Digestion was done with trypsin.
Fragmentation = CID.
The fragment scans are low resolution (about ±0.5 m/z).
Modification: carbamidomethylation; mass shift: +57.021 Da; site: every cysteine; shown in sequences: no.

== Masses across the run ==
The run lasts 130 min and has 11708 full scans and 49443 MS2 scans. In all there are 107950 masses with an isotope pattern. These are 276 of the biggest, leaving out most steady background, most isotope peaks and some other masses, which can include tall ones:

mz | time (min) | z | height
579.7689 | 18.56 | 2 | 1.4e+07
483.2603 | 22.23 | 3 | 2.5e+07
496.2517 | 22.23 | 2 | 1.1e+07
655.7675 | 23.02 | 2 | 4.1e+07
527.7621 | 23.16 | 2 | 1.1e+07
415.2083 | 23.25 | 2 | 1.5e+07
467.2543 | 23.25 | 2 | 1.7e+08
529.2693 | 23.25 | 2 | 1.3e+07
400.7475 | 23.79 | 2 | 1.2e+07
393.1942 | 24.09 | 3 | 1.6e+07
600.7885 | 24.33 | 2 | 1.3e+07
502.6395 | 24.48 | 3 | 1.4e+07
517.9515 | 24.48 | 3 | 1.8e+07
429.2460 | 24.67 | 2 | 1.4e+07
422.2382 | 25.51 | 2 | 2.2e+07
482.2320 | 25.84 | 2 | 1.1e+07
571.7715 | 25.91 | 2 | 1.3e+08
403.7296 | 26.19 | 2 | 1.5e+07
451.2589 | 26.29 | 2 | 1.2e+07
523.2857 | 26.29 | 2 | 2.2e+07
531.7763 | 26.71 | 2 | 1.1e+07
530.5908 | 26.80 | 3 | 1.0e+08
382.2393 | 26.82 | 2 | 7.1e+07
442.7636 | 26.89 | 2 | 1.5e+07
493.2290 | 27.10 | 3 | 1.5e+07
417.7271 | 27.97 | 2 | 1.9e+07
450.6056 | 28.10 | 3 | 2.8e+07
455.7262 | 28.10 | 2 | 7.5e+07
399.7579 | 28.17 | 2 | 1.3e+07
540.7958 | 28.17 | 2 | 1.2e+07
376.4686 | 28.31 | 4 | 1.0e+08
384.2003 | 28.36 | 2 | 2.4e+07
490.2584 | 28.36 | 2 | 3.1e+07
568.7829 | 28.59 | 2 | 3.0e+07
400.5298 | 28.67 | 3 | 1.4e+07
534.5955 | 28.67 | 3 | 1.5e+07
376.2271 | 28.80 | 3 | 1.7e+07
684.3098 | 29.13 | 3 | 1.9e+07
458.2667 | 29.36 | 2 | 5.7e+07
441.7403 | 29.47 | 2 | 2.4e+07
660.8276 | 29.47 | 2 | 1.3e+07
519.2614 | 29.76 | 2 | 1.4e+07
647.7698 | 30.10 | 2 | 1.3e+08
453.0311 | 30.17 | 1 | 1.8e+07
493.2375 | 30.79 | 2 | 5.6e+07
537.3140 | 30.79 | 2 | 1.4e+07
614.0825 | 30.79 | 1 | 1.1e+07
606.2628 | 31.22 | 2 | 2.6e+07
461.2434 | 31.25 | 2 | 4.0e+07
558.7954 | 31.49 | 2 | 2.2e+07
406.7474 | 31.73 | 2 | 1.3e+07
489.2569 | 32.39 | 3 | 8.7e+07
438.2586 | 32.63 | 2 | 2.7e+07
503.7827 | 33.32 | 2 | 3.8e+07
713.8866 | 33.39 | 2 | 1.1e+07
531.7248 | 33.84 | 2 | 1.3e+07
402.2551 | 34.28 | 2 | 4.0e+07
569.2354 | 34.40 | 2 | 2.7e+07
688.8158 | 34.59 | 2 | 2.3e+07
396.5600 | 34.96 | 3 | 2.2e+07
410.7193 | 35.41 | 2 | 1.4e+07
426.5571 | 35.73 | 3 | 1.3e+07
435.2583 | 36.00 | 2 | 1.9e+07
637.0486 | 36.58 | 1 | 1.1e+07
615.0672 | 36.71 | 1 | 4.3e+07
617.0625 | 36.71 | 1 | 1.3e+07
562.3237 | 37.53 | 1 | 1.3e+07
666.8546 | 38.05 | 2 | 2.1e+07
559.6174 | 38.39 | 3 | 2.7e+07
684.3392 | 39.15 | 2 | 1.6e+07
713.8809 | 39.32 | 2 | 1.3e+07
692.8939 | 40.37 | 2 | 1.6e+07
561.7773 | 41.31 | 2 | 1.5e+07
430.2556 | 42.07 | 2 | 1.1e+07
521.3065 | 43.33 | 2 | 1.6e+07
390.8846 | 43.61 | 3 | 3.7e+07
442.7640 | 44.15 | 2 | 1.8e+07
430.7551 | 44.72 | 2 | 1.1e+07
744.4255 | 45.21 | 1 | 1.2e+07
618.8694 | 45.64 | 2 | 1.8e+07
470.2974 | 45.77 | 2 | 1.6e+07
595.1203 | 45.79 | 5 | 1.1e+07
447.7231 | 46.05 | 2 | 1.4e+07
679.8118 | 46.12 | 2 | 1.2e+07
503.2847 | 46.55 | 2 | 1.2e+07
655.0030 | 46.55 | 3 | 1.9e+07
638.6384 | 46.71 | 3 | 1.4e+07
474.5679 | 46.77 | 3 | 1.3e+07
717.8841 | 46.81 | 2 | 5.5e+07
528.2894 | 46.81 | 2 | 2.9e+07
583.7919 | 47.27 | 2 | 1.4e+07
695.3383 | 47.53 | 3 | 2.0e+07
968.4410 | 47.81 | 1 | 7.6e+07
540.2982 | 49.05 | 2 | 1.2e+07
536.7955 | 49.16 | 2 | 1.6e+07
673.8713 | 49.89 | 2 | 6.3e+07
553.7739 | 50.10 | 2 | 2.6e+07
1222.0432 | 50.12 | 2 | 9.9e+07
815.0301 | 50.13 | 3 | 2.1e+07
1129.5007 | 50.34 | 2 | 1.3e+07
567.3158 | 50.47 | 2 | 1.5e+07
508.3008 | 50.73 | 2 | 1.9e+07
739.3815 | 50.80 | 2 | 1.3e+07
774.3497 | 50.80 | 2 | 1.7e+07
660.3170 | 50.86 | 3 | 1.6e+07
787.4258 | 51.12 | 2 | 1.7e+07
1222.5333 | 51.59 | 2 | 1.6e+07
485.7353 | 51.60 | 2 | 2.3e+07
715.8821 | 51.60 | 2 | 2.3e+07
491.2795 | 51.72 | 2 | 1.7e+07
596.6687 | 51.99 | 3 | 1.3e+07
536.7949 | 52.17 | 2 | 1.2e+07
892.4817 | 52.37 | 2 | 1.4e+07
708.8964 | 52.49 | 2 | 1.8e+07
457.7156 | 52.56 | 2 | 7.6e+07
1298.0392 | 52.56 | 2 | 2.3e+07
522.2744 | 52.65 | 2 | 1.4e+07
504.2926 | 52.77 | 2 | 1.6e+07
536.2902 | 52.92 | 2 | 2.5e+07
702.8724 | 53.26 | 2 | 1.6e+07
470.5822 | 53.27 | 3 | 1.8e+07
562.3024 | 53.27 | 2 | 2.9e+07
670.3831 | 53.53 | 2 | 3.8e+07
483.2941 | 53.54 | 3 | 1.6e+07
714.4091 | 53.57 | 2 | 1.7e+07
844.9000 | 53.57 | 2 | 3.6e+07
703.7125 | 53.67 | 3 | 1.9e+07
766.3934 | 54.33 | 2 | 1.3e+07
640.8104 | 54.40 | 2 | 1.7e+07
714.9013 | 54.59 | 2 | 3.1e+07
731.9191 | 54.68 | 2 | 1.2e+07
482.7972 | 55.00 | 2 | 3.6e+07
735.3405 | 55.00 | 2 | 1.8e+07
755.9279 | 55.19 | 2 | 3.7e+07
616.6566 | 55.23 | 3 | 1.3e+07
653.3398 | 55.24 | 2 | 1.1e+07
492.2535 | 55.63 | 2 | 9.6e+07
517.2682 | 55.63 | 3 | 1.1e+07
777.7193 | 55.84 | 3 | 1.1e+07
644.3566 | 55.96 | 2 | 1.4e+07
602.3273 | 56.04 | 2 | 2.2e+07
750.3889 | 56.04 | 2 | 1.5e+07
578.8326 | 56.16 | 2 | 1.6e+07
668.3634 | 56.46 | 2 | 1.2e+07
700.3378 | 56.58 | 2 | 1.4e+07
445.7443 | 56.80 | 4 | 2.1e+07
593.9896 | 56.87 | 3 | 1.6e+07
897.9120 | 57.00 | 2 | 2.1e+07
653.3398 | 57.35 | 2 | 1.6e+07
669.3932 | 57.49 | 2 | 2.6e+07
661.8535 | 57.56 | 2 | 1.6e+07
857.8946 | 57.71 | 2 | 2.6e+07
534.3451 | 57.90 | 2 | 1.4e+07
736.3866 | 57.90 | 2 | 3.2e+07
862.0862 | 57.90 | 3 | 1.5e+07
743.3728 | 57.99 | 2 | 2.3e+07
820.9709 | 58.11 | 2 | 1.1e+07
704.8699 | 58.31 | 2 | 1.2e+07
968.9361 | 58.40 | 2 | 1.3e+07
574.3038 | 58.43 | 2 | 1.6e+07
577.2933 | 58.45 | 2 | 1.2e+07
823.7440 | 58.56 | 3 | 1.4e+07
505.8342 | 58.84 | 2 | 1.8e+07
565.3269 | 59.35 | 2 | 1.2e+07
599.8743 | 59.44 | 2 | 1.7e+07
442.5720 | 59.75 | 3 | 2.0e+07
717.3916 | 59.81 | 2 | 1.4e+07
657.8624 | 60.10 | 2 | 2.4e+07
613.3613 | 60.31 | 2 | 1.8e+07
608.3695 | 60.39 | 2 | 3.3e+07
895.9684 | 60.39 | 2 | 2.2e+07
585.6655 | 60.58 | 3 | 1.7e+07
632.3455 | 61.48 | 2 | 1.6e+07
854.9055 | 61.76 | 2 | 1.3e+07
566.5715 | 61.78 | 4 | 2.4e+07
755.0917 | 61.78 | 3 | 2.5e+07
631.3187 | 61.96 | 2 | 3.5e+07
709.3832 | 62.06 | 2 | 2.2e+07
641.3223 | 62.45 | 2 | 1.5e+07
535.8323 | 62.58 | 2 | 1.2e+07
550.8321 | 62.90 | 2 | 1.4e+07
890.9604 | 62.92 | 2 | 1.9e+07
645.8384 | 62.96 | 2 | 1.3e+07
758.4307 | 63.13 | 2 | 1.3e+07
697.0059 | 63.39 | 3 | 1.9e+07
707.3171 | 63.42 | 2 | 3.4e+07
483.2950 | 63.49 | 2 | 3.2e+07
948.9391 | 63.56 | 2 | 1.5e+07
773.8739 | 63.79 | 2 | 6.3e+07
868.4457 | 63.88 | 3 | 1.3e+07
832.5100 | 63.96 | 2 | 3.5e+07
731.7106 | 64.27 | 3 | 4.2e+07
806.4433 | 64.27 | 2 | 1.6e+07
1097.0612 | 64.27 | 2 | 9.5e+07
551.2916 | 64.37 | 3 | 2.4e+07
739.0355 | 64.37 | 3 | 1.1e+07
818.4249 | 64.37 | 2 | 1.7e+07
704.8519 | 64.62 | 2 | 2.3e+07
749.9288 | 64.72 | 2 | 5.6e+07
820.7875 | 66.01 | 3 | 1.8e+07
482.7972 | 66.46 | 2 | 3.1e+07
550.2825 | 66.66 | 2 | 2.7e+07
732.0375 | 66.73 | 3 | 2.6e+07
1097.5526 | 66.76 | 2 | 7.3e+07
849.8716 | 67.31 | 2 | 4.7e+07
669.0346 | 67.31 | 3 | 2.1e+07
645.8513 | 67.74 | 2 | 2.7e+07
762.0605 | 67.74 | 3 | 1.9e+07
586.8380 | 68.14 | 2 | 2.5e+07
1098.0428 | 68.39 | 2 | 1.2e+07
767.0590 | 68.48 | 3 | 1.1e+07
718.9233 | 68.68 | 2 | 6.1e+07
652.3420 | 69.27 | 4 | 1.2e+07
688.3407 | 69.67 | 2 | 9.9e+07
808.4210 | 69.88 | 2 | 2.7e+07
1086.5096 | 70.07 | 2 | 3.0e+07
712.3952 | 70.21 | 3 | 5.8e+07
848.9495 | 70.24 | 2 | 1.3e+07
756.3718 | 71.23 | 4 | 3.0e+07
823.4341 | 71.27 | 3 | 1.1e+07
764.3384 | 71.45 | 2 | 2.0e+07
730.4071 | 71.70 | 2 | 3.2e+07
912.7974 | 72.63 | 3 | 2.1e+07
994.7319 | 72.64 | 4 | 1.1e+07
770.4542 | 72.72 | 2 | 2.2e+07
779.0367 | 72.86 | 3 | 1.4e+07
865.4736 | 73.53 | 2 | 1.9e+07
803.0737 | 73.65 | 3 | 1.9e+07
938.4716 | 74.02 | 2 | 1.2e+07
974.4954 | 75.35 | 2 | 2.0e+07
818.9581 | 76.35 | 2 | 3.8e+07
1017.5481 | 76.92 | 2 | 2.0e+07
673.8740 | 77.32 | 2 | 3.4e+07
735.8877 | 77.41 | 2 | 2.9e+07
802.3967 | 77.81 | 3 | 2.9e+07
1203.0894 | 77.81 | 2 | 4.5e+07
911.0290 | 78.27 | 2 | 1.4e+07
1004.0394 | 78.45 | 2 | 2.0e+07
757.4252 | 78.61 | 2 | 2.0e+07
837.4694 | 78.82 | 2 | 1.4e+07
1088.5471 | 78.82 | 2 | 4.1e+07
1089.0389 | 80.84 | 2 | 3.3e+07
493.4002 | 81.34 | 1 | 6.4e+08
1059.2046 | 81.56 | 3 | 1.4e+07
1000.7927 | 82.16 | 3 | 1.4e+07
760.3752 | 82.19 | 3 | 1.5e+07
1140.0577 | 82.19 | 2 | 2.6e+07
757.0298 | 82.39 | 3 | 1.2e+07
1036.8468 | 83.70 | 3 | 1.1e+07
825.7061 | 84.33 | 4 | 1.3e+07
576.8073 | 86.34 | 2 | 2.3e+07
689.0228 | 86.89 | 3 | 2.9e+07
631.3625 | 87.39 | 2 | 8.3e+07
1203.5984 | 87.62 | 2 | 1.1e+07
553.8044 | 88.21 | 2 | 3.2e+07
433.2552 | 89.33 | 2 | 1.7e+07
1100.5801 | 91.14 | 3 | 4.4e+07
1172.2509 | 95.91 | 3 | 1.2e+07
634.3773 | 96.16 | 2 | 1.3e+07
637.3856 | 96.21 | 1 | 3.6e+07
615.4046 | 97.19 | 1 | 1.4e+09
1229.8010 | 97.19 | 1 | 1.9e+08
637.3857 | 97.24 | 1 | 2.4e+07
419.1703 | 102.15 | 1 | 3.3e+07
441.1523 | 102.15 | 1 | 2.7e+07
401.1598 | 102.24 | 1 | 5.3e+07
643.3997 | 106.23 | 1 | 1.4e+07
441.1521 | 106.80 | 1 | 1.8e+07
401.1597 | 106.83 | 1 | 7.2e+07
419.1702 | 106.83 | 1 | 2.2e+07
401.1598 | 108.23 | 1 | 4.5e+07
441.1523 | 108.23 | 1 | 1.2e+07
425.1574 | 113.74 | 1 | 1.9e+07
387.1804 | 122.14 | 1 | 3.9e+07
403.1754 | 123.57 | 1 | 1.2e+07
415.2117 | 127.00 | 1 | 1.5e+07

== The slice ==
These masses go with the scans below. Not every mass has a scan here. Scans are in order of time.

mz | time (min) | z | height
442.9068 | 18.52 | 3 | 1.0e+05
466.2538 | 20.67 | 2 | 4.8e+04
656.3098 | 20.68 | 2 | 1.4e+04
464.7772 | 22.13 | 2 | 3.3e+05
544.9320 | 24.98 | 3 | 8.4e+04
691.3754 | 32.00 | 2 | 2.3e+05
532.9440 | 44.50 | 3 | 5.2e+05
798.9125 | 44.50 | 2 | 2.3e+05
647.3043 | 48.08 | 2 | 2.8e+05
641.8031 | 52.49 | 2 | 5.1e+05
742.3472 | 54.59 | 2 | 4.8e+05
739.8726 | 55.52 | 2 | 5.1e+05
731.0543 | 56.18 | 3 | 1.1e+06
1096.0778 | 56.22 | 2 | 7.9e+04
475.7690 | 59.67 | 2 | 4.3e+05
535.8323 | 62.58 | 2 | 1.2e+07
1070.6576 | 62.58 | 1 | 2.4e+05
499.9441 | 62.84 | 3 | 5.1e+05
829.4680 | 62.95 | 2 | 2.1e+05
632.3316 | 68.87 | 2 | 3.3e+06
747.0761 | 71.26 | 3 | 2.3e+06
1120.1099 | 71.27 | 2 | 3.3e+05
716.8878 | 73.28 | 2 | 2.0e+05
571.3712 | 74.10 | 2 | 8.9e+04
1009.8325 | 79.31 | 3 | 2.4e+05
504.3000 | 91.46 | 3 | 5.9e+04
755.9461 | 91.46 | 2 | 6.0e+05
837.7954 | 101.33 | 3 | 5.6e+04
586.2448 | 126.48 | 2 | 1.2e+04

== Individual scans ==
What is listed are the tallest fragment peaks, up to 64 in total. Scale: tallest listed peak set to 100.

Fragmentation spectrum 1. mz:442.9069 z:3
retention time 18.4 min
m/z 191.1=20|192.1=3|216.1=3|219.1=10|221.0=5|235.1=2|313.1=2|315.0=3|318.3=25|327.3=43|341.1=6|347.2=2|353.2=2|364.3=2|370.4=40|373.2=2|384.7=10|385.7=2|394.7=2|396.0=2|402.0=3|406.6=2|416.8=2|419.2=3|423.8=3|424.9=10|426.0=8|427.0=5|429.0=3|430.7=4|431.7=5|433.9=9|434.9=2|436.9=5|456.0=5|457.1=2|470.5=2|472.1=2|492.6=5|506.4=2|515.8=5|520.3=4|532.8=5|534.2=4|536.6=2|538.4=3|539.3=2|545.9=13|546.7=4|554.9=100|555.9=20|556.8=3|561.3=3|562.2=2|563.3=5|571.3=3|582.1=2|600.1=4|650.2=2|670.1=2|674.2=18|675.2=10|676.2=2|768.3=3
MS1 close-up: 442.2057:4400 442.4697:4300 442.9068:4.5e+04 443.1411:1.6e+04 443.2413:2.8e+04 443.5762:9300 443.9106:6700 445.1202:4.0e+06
Marked peaks: a2 (191.1) | b2 (219.1) | y6-H2O++ (318.3) | y6++ (327.3) | y3 (341.1) | y10+++ (370.4) | y7++ (384.7) | y9++ (506.4) | y10-H2O++ (545.9) | y10++ (554.9) | b6 (674.2) | b6 M+1 (675.2) | y7 (768.3)
Best candidate: AFPKDDPSKPPK - 99%

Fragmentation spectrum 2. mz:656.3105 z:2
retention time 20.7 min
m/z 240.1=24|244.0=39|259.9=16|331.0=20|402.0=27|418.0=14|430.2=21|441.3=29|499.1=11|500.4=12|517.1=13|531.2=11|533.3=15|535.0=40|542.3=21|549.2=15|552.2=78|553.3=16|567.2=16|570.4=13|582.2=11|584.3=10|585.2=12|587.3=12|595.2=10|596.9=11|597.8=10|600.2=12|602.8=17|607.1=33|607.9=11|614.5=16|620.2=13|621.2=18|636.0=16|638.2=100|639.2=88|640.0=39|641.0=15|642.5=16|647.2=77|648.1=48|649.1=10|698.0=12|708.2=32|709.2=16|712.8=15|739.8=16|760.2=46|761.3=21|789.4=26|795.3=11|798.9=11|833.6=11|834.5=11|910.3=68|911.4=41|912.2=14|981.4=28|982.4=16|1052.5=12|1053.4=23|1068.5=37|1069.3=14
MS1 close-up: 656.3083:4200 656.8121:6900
Marked peaks: y2 (244.0) | b2 (259.9) | b3 (331.0) | b4 (402.0) | b5-H2O (499.1) | b5 (517.1) | y5 (552.2) | y5 M+1 (553.3) | y11++ (607.1) | prec-H2O++ (647.2) | y6 (708.2) | y6 M+1 (709.2) | b7 (760.2) | b7 M+1 (761.3) | y7 (795.3) | y8 (910.3) | y8 M+1 (911.4) | y9 (981.4) | y9 M+1 (982.4) | y10 (1052.5) | b10 (1068.5) | b10 M+1 (1069.3)
Best candidate: VCAAN(deam)SRPPNPQ - 99%

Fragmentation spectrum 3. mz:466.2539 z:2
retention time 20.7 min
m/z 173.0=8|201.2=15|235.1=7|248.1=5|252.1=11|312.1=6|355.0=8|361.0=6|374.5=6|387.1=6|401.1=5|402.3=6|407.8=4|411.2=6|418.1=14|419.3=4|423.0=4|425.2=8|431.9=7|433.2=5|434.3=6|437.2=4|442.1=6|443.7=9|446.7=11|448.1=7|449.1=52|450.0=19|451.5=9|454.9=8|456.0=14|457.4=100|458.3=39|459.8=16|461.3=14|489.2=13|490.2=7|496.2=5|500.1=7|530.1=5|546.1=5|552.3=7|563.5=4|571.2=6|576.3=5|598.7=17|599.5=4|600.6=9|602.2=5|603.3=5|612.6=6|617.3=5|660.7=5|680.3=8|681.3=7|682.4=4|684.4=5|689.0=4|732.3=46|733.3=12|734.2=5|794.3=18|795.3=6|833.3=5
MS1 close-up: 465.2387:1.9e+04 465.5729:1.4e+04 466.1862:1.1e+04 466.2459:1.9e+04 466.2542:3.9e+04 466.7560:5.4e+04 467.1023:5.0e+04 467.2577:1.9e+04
Marked peaks: b2-NH3 (235.1) | y2 (248.1) | b2 (252.1) | y3 (361.0) | prec-H2O++ (457.4) | b4 (500.1) | b5 (571.2) | y6 (680.3) | b6 (684.4) | y7 (794.3) | y7 M+1 (795.3)
Best candidate: HNTFAITK - 95%

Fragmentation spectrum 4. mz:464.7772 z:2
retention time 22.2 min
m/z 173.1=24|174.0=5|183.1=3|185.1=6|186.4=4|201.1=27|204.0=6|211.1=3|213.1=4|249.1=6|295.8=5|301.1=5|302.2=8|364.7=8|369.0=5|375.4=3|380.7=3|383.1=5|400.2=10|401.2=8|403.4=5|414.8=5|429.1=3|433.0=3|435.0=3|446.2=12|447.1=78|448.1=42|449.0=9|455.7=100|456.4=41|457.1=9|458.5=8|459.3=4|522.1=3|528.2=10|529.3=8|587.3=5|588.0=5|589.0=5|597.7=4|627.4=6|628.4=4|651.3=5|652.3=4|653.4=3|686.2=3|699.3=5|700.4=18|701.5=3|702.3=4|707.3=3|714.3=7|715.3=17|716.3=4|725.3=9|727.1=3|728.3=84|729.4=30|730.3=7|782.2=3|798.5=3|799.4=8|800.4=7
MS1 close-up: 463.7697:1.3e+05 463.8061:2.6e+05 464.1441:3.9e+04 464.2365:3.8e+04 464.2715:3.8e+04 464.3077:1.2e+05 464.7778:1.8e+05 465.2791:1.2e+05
Marked peaks: a2 (173.1) | b2-H2O (183.1) | b2 (201.1) | y2 (204.0) | b3 (302.2) | y4 (400.2) | b4 (401.2) | prec-H2O++ (455.7) | y5 (528.2) | y6 (627.4) | b7 (725.3) | y7 (728.3) | y7 M+1 (729.4)
Best candidate: TVTVQPVGK - 99%

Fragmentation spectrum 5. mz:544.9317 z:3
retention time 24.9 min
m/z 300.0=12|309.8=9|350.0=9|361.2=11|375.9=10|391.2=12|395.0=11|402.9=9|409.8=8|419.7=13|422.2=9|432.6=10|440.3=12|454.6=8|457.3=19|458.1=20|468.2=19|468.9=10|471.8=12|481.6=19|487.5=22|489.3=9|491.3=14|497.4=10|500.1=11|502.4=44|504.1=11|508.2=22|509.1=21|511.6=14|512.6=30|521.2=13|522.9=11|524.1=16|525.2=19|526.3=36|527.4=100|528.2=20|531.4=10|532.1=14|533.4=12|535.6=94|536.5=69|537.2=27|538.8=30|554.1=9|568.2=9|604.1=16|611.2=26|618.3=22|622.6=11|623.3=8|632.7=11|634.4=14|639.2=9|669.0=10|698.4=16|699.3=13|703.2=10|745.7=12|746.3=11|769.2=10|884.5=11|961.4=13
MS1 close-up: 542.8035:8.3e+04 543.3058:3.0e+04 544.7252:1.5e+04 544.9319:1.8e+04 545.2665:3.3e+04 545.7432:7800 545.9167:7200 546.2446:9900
Marked peaks: b6++ (309.8) | y3 (391.2) | b8++ (432.6) | b9++ (468.2) | y9++ (508.2) | prec-H2O+++ (538.8) | y4 (554.1) | y5 (611.2) | b6 (618.3) | y6 (698.4) | y7 (769.2)
Best candidate: HKGPVVMDASGYSER - 90%

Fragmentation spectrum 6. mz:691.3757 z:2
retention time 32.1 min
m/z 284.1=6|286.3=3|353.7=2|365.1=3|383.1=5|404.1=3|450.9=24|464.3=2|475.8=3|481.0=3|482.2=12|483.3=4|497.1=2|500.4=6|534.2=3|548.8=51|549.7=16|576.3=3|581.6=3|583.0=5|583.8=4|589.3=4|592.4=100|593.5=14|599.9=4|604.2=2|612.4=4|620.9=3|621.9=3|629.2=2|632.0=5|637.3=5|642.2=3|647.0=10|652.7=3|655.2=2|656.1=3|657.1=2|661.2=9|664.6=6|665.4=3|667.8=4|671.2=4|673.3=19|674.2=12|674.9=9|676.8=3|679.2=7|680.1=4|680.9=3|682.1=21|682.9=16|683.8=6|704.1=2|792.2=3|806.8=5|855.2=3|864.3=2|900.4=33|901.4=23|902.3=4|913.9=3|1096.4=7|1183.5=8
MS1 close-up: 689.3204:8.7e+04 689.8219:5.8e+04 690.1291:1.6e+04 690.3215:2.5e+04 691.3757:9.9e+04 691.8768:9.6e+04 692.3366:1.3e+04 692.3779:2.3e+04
Marked peaks: b4-H2O (365.1) | b4 (383.1) | y3 (404.1) | y8++ (450.9) | b5-H2O (464.3) | b5 (482.2) | b5 M+1 (483.3) | y10++ (548.8) | y5 (589.3) | y11++ (592.4) | prec-H2O++ (682.1) | y8 (900.4) | y8 M+1 (901.4) | y10 (1096.4) | y11 (1183.5)
Best candidate: VVSPVPVDNAQTR - 95%

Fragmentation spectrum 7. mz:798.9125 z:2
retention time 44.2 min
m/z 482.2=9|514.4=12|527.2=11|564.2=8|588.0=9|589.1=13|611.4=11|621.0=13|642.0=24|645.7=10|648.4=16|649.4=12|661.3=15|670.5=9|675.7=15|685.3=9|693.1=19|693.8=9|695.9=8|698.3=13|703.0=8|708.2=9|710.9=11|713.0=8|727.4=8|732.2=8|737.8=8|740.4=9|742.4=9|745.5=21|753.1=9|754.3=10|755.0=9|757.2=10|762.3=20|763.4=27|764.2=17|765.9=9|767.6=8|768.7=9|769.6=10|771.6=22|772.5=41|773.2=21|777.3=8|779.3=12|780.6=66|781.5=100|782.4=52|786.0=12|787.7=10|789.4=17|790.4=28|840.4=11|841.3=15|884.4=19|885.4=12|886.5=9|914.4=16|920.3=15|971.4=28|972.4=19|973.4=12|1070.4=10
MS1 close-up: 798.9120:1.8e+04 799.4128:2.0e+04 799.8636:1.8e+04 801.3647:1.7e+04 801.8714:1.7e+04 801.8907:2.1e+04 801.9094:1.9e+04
Marked peaks: y4 (482.2) | b5 (527.2) | y5 (611.4) | b7-NH3 (740.4) | y7 or b8-H2O (840.4) | y8 (971.4) | y8 M+1 (972.4) | y9 (1070.4)
Best candidate: NLEVAVMTQEHGLR - 90%

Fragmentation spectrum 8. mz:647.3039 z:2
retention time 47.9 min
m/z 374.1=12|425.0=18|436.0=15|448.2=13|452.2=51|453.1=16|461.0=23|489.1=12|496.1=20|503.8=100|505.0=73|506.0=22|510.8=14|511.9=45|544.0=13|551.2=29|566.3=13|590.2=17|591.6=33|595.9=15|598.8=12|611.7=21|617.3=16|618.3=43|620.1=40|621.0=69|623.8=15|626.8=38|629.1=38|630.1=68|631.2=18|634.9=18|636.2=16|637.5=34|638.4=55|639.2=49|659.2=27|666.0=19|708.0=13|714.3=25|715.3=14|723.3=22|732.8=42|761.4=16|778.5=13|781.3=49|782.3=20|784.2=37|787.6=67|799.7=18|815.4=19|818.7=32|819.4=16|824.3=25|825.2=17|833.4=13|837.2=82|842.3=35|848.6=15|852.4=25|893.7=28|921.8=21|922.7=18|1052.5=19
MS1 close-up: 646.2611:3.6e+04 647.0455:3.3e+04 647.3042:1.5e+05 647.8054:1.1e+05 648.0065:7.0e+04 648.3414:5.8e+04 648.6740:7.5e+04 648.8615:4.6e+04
Marked peaks: b3-H2O (374.1) | y4 (452.2) | y4 M+1 (453.1) | b4-H2O (461.0) | y5 (551.2) | prec-H2O++ (638.4) | y6 (714.3) | y6 M+1 (715.3) | y7 (815.4) | b7-H2O (824.3) | b7-H2O M+1 (825.2) | b7 (842.3)
Best candidate: EFDSTYVGFTK - 90%

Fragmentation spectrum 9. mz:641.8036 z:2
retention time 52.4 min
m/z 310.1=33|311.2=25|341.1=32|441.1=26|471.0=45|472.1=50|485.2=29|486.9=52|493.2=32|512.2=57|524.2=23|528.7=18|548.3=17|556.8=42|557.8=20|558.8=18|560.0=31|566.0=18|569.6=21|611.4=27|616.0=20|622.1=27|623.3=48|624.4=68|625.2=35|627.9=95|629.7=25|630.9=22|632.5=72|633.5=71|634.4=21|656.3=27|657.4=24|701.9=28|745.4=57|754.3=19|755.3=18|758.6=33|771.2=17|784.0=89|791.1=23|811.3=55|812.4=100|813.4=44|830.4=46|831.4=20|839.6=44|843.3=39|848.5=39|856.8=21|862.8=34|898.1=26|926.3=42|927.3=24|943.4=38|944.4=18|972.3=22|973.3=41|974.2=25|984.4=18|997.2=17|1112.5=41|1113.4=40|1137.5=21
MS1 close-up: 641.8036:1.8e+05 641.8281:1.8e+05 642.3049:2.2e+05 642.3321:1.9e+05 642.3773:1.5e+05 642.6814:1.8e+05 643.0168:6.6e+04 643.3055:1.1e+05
Marked peaks: y2 (310.1) | b5 (472.1) | y10++ (556.8) | y5 (623.3) | prec-H2O++ (632.5) | y6 (754.3) | b8-H2O (771.2) | y7 (811.3) | y8 (926.3) | y8 M+1 (927.3) | b10 (973.3) | b10 M+1 (974.2) | y10 (1112.5)
Best candidate: GIDADGMEALYK - 99%

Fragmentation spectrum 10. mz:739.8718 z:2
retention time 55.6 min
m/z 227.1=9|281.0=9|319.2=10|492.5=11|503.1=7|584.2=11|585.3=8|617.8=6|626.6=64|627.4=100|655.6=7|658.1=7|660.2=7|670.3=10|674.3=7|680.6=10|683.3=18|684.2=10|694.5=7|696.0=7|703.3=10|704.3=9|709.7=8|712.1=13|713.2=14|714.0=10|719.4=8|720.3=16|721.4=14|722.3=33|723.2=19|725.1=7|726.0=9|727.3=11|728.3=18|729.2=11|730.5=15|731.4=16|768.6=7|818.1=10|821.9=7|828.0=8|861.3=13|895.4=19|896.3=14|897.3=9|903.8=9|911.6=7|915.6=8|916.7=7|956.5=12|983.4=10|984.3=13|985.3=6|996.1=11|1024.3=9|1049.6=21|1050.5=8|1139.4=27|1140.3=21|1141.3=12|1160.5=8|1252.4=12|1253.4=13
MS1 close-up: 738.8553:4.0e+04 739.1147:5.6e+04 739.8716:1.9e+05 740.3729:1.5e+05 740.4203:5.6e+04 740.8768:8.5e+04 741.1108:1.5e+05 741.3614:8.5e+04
Marked peaks: b2 (227.1) | y3 (319.2) | b5 (584.2) | y11-H2O++ (617.8) | y11++ (626.6) | y12-H2O++ (674.3) | y12++ (683.3) | y6 (694.5) | y8 (895.4) | y9 (1024.3) | y10 (1139.4) | y10 M+1 (1140.3) | b10 (1160.5) | y11 (1252.4)
Best candidate: LLLN(deam)ESNEFVGDK - 95%

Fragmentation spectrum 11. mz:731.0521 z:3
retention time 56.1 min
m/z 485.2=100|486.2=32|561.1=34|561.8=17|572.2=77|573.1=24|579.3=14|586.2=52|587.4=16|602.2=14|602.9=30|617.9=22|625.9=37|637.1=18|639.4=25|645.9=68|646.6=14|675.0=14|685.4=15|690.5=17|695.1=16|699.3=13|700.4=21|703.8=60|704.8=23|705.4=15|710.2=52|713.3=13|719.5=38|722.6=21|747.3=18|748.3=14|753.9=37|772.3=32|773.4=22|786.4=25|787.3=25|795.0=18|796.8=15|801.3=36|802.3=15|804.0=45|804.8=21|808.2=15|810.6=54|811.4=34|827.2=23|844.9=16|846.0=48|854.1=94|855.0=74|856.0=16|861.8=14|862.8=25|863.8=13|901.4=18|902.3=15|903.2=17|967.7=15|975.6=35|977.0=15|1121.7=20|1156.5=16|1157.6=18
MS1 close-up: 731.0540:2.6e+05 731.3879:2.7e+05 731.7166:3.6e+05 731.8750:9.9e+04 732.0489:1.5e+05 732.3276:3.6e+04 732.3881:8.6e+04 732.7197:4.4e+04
Marked peaks: y4 (485.2) | y4 M+1 (486.2) | y5 (572.2) | y5 M+1 (573.1) | b6-H2O (579.3) | b12++ (645.9) | y6 (685.4) | b13++ (710.2) | b14++ (753.9) | y7 (772.3) | b15++ (810.6) | b16++ (854.1) | y16++ (861.8) | y8 (901.4) | y18++ (975.6)
Best candidate: LQNLAGQHSDILESLSPNVR - 90%

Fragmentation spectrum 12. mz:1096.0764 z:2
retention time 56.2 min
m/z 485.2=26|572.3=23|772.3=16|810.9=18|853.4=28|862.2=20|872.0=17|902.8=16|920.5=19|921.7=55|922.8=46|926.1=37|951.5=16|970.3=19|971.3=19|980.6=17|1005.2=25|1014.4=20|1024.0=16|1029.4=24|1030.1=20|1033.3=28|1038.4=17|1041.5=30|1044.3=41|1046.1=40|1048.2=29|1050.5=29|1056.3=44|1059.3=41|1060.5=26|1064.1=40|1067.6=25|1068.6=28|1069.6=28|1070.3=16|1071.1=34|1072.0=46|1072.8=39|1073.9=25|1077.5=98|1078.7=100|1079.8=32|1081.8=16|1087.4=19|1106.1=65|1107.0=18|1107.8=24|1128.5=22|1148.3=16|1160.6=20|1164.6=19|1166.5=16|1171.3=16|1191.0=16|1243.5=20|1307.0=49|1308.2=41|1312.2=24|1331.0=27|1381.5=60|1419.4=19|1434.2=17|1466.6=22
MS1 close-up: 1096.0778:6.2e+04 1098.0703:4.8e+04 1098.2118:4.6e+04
Marked peaks: y4 (485.2) | y5 (572.3) | y7 (772.3) | b8 or y16++ (862.2) | y9 (1014.4) | prec-H2O++ (1087.4) | b11-NH3 (1160.6) | y13 (1466.6)
Best candidate: LQNLAGQHSDILESLSPNVR - 40%; else something else - 60%

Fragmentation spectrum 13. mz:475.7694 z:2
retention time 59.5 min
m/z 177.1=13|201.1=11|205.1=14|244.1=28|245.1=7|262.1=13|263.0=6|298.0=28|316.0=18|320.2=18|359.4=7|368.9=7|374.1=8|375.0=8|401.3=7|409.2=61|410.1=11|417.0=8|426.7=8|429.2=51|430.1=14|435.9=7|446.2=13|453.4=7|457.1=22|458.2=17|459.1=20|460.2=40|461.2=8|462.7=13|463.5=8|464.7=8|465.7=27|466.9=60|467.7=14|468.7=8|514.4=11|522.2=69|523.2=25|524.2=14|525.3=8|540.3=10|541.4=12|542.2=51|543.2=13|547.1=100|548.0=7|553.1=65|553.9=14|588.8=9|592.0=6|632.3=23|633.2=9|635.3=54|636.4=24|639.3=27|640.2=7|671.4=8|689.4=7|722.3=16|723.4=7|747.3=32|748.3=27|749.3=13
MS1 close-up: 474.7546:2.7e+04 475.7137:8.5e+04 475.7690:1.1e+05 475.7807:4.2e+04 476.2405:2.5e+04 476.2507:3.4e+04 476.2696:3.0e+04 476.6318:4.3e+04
Marked peaks: y2 (262.1) | b3-H2O (298.0) | b3 (316.0) | y3 (409.2) | y3 M+1 (410.1) | b4 (429.2) | b4 M+1 (430.1) | prec-H2O++ (466.9) | y4 (522.2) | y4 M+1 (523.2) | b5 (542.2) | b5 M+1 (543.2) | y5 (635.3) | y5 M+1 (636.4) | b6-H2O (671.4) | b6 (689.4)
Best candidate: DSLLLFSR - 85%; else something else - 15%

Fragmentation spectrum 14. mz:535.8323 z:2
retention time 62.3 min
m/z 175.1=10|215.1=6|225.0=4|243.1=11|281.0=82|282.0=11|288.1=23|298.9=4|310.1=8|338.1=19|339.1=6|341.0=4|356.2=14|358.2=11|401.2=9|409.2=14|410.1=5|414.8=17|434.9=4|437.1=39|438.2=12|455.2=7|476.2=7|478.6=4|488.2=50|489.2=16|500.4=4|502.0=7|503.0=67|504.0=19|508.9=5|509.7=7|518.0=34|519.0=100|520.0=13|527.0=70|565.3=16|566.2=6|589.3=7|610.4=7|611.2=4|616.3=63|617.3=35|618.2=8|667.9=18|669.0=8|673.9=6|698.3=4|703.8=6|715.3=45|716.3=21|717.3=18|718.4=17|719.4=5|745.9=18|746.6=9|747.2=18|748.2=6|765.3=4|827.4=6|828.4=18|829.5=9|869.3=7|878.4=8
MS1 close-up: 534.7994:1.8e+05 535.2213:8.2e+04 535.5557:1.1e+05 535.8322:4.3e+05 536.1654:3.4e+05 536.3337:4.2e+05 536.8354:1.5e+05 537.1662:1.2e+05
Marked peaks: y1 (175.1) | a2 (215.1) | b2-H2O (225.0) | b2 (243.1) | y2 (288.1) | b3-H2O (338.1) | b3 (356.2) | y6++ (358.2) | y3 (401.2) | y7++ (414.8) | b4-H2O (437.1) | b4-H2O M+1 (438.2) | b4 (455.2) | y4 (488.2) | y4 M+1 (489.2) | prec-H2O++ (527.0) | b5-H2O (565.3) | y5 (616.3) | y6-NH3 (698.3) | y6 (715.3) | y6 M+1 (716.3) | b7-H2O (765.3) | y7 (828.4) | y7 M+1 (829.5) | b8-H2O (878.4)
Best candidate: ELIVQSLLR - 99%

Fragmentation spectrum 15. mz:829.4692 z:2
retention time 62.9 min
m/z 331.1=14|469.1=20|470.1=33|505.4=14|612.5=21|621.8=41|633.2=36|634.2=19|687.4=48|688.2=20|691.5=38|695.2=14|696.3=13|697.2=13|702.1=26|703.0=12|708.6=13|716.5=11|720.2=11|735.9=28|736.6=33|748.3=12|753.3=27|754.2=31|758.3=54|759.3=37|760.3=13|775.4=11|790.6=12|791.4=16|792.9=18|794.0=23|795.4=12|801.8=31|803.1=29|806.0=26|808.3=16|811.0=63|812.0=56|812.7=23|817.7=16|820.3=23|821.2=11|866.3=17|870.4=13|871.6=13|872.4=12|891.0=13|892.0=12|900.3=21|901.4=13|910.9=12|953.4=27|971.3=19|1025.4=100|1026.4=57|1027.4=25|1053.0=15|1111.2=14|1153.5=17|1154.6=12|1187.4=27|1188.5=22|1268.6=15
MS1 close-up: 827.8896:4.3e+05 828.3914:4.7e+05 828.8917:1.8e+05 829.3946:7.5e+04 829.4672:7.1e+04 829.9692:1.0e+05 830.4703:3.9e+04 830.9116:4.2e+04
Marked peaks: y3 (331.1) | b5 (633.2) | b5 M+1 (634.2) | y7 (687.4) | y7 M+1 (688.2) | y14++ (691.5) | y8 (758.3) | prec-H2O++ (820.3) | b8 (900.3) | b8 M+1 (901.4) | b9-H2O (953.4) | b9 (971.3) | y11 (1025.4) | y11 M+1 (1026.4) | y12 (1153.5) | y12 M+1 (1154.6) | y13 (1268.6)
Best candidate: YILDQPAVAGSLVGVR - 99%

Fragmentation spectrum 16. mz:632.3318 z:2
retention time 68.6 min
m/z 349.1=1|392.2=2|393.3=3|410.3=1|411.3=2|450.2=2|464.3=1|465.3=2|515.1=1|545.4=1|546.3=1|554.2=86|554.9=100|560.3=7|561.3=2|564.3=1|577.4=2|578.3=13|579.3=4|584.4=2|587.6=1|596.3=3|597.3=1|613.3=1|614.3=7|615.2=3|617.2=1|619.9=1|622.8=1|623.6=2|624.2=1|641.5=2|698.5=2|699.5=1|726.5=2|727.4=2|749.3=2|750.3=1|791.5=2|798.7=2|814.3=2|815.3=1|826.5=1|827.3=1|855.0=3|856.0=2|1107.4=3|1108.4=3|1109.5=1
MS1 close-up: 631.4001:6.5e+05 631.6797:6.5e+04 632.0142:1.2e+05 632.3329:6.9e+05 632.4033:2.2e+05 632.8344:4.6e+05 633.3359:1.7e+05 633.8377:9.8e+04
Marked peaks: y9++ (554.2) | prec-H2O++ (623.6)
Best candidate: GVPNFWLTAMK - 90%

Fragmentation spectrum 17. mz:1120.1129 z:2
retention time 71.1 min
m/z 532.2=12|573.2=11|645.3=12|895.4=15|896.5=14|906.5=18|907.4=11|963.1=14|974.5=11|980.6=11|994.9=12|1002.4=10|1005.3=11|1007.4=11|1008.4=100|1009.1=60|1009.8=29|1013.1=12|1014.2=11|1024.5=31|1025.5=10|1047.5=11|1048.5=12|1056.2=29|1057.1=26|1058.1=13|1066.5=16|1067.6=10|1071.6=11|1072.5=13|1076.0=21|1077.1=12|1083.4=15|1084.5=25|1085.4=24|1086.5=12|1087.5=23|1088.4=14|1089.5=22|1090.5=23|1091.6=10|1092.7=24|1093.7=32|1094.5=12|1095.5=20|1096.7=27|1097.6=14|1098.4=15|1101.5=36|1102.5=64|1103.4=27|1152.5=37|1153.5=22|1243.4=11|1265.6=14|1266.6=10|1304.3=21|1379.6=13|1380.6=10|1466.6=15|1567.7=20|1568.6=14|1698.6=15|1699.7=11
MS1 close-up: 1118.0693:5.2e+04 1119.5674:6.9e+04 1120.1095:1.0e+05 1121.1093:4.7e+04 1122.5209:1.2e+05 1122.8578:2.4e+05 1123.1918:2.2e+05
Marked peaks: y6 (532.2) | y7 (645.3) | y9 (895.4) | y18++ (906.5) | y19++ (963.1) | b9 (974.5) | y10 (1024.5) | y10 M+1 (1025.5) | b10 (1087.5) | b10 M+1 (1088.4) | y11 (1095.5) | y12 (1152.5) | y12 M+1 (1153.5) | y13 (1265.6) | y13 M+1 (1266.6) | y14 (1379.6) | y14 M+1 (1380.6) | y15 (1466.6) | y16 (1567.7) | y16 M+1 (1568.6)
Best candidate: NTVIIMTSNLGAEHLLSGLAGK - 99%

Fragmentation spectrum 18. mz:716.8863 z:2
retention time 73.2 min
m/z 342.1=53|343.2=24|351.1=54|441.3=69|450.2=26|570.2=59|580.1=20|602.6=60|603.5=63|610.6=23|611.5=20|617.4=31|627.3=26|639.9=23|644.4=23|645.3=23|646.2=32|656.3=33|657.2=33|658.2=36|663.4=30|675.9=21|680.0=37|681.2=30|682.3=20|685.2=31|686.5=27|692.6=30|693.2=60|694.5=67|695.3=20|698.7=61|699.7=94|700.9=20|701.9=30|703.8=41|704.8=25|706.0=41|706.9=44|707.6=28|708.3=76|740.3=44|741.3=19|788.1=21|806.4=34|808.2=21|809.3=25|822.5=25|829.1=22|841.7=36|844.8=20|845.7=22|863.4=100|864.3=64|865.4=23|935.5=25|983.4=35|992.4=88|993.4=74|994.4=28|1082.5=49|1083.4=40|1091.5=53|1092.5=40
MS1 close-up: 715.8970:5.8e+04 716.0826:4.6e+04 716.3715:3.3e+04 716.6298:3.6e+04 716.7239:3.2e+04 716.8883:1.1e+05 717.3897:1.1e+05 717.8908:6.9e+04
Marked peaks: b3 (342.1) | y3 (351.1) | b4 (441.3) | y4 (450.2) | b5 (570.2) | b6 (627.3) | y6 (693.2) | b7 (740.3) | b7 M+1 (741.3) | y7 (806.4) | y8 (863.4) | y8 M+1 (864.3) | b9 (983.4) | y9 (992.4) | b10 (1082.5) | b10 M+1 (1083.4) | y10 (1091.5) | y10 M+1 (1092.5)
Best candidate: DILVEGLNEVGFK - 99%

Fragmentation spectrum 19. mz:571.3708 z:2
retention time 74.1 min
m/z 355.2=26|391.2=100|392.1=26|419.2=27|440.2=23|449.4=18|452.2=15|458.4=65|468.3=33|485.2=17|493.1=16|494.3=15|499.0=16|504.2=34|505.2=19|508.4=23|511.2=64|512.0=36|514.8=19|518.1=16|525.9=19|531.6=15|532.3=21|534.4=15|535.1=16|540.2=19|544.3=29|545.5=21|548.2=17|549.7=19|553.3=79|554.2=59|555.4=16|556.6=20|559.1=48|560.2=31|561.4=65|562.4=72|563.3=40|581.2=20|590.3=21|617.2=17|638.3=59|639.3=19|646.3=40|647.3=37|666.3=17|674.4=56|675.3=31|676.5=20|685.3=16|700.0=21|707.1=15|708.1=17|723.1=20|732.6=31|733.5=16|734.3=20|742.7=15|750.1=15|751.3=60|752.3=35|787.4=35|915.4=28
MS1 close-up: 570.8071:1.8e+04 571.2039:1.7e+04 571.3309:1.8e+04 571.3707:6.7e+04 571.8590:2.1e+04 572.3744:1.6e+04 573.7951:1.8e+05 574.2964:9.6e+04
Marked peaks: b3 (355.2) | y3 (391.2) | y3 M+1 (392.1) | a4 (440.2) | y8++ (458.4) | b4 (468.3) | y4 (504.2) | y9++ (514.8) | prec-H2O++ (562.4) | y5 (617.2) | b6 (638.3) | b6 M+1 (639.3) | y6 (674.4) | y6 M+1 (675.3) | y7 (787.4) | y8 (915.4)
Best candidate: LLQLGLIPFK - 99%

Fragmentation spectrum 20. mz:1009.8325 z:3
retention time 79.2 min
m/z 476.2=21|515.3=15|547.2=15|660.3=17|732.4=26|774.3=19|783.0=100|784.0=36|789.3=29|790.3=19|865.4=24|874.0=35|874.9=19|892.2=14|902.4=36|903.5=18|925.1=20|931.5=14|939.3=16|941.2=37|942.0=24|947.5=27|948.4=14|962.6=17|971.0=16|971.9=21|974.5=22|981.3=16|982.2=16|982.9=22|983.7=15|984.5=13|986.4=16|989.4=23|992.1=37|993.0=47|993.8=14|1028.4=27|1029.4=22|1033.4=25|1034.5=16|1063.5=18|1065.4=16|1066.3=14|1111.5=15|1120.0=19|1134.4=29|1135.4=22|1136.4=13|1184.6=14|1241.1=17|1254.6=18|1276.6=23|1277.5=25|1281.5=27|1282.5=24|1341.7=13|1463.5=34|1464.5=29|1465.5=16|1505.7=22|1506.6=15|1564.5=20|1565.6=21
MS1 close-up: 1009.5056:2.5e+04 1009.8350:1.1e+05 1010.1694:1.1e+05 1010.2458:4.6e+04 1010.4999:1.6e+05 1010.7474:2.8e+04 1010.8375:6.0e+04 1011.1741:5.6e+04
Marked peaks: y4 (476.2) | y5 (547.2) | y6 (660.3) | b14++ (732.4) | y14++ (783.0) | y7 (789.3) | y7 M+1 (790.3) | b17++ (874.0) | y8 (902.4) | y8 M+1 (903.5) | y17++ (925.1) | b18++ (947.5) | y18++ (982.2) | y9 (1033.4) | y9 M+1 (1034.5) | b20++ (1063.5) | b10 (1065.4) | b10 M+1 (1066.3) | b21++ (1120.0) | y10 (1134.4) | y10 M+1 (1135.4) | b22++ (1184.6) | b23++ (1241.1) | b24++ (1276.6) | y11 (1281.5) | y11 M+1 (1282.5) | b14 (1463.5) | b14 M+1 (1464.5)
Best candidate: LMEGEHTGPINIGNPGEFTMLELAETVK - 90%

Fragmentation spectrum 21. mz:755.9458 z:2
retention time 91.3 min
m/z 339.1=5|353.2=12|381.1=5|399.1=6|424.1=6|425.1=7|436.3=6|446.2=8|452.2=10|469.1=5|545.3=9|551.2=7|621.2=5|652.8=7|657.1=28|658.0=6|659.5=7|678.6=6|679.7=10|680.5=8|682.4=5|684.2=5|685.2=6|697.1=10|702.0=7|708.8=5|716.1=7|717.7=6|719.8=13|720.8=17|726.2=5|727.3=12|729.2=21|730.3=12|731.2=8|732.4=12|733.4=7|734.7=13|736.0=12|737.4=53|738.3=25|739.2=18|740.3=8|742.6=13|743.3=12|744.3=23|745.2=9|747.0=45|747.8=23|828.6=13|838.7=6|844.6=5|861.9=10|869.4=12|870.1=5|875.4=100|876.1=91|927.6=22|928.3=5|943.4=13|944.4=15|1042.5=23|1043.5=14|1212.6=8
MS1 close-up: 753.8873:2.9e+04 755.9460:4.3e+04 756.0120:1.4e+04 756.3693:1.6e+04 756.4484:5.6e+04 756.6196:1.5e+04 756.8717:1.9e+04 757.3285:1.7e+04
Marked peaks: b4-NH3 (339.1) | y4 (446.2) | b5-NH3 (452.2) | b5 (469.1) | y5 (545.3) | b6-NH3 (551.2) | b8-NH3 (737.4) | b8-NH3 M+1 (738.3) | prec-H2O++ (747.0) | y8 (828.6) | y9 (943.4) | y10 (1042.5) | y10 M+1 (1043.5) | y12 (1212.6)
Best candidate: QGLGIVDAVLVALDK - 99%

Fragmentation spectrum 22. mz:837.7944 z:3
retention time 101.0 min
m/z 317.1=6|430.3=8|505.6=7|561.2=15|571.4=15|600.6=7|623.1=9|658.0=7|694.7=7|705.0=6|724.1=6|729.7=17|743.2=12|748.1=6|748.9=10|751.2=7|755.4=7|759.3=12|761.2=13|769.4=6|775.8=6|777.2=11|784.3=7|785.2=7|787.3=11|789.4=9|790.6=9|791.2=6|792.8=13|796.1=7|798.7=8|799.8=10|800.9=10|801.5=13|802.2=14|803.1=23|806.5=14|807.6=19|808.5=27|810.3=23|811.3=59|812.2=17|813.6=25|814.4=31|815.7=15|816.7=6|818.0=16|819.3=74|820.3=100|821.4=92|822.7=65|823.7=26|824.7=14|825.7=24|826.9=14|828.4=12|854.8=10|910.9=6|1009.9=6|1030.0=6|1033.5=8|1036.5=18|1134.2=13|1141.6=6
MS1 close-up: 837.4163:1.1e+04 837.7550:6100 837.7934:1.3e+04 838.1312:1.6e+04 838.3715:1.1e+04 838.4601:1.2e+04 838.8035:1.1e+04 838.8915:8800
Marked peaks: y3 (317.1) | y4 (430.3) | y5 (561.2) | y11++ (571.4) | y15++ (729.7) | y7 (761.2) | b17++ (791.2) | b18++ (819.3) | b9 (828.4) | b11-H2O (1036.5) | y11 (1141.6)
Best candidate: ASIGPETTALIMGAGPIGLVTMLAAR - 90%

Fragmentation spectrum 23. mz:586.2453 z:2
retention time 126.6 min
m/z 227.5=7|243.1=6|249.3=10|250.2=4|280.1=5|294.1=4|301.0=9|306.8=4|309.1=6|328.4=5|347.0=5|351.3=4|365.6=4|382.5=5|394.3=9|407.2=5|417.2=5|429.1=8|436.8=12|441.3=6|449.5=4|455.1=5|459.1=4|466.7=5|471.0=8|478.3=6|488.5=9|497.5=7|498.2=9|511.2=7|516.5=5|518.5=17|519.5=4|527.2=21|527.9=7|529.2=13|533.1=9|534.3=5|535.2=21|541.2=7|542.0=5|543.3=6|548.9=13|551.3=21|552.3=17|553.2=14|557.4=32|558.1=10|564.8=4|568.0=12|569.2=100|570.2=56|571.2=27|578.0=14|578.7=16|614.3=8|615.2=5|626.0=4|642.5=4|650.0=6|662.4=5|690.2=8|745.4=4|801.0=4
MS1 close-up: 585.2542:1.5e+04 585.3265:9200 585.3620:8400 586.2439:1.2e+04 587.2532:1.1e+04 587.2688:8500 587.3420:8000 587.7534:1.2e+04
Marked peaks: none
Best candidate: no peptide assigned

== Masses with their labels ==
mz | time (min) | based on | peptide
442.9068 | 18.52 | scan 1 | AFPKDDPSKPPK
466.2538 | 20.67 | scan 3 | HNTFAITK
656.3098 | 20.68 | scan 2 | VCAAN(deam)SRPPNPQ
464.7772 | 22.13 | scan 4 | TVTVQPVGK
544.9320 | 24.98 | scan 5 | HKGPVVMDASGYSER
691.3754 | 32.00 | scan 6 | VVSPVPVDNAQTR
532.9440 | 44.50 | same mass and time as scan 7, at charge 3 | NLEVAVMTQEHGLR
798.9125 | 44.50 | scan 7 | NLEVAVMTQEHGLR
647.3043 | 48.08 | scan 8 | EFDSTYVGFTK
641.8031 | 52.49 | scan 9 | GIDADGMEALYK
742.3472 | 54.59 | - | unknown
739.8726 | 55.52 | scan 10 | LLLN(deam)ESNEFVGDK
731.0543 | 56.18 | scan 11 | LQNLAGQHSDILESLSPNVR
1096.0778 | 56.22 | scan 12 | LQNLAGQHSDILESLSPNVR (only a guess)
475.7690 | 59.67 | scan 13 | DSLLLFSR
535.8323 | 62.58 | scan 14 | ELIVQSLLR
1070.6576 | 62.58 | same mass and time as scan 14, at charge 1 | ELIVQSLLR
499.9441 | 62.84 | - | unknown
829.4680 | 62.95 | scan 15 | YILDQPAVAGSLVGVR
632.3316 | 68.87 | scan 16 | GVPNFWLTAMK
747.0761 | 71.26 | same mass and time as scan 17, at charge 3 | NTVIIMTSNLGAEHLLSGLAGK
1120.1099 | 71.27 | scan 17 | NTVIIMTSNLGAEHLLSGLAGK
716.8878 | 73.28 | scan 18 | DILVEGLNEVGFK
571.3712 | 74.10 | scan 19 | LLQLGLIPFK
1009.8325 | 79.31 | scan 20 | LMEGEHTGPINIGNPGEFTMLELAETVK
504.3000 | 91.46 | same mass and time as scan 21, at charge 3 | QGLGIVDAVLVALDK
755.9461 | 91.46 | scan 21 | QGLGIVDAVLVALDK
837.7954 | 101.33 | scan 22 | ASIGPETTALIMGAGPIGLVTMLAAR
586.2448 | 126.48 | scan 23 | unknown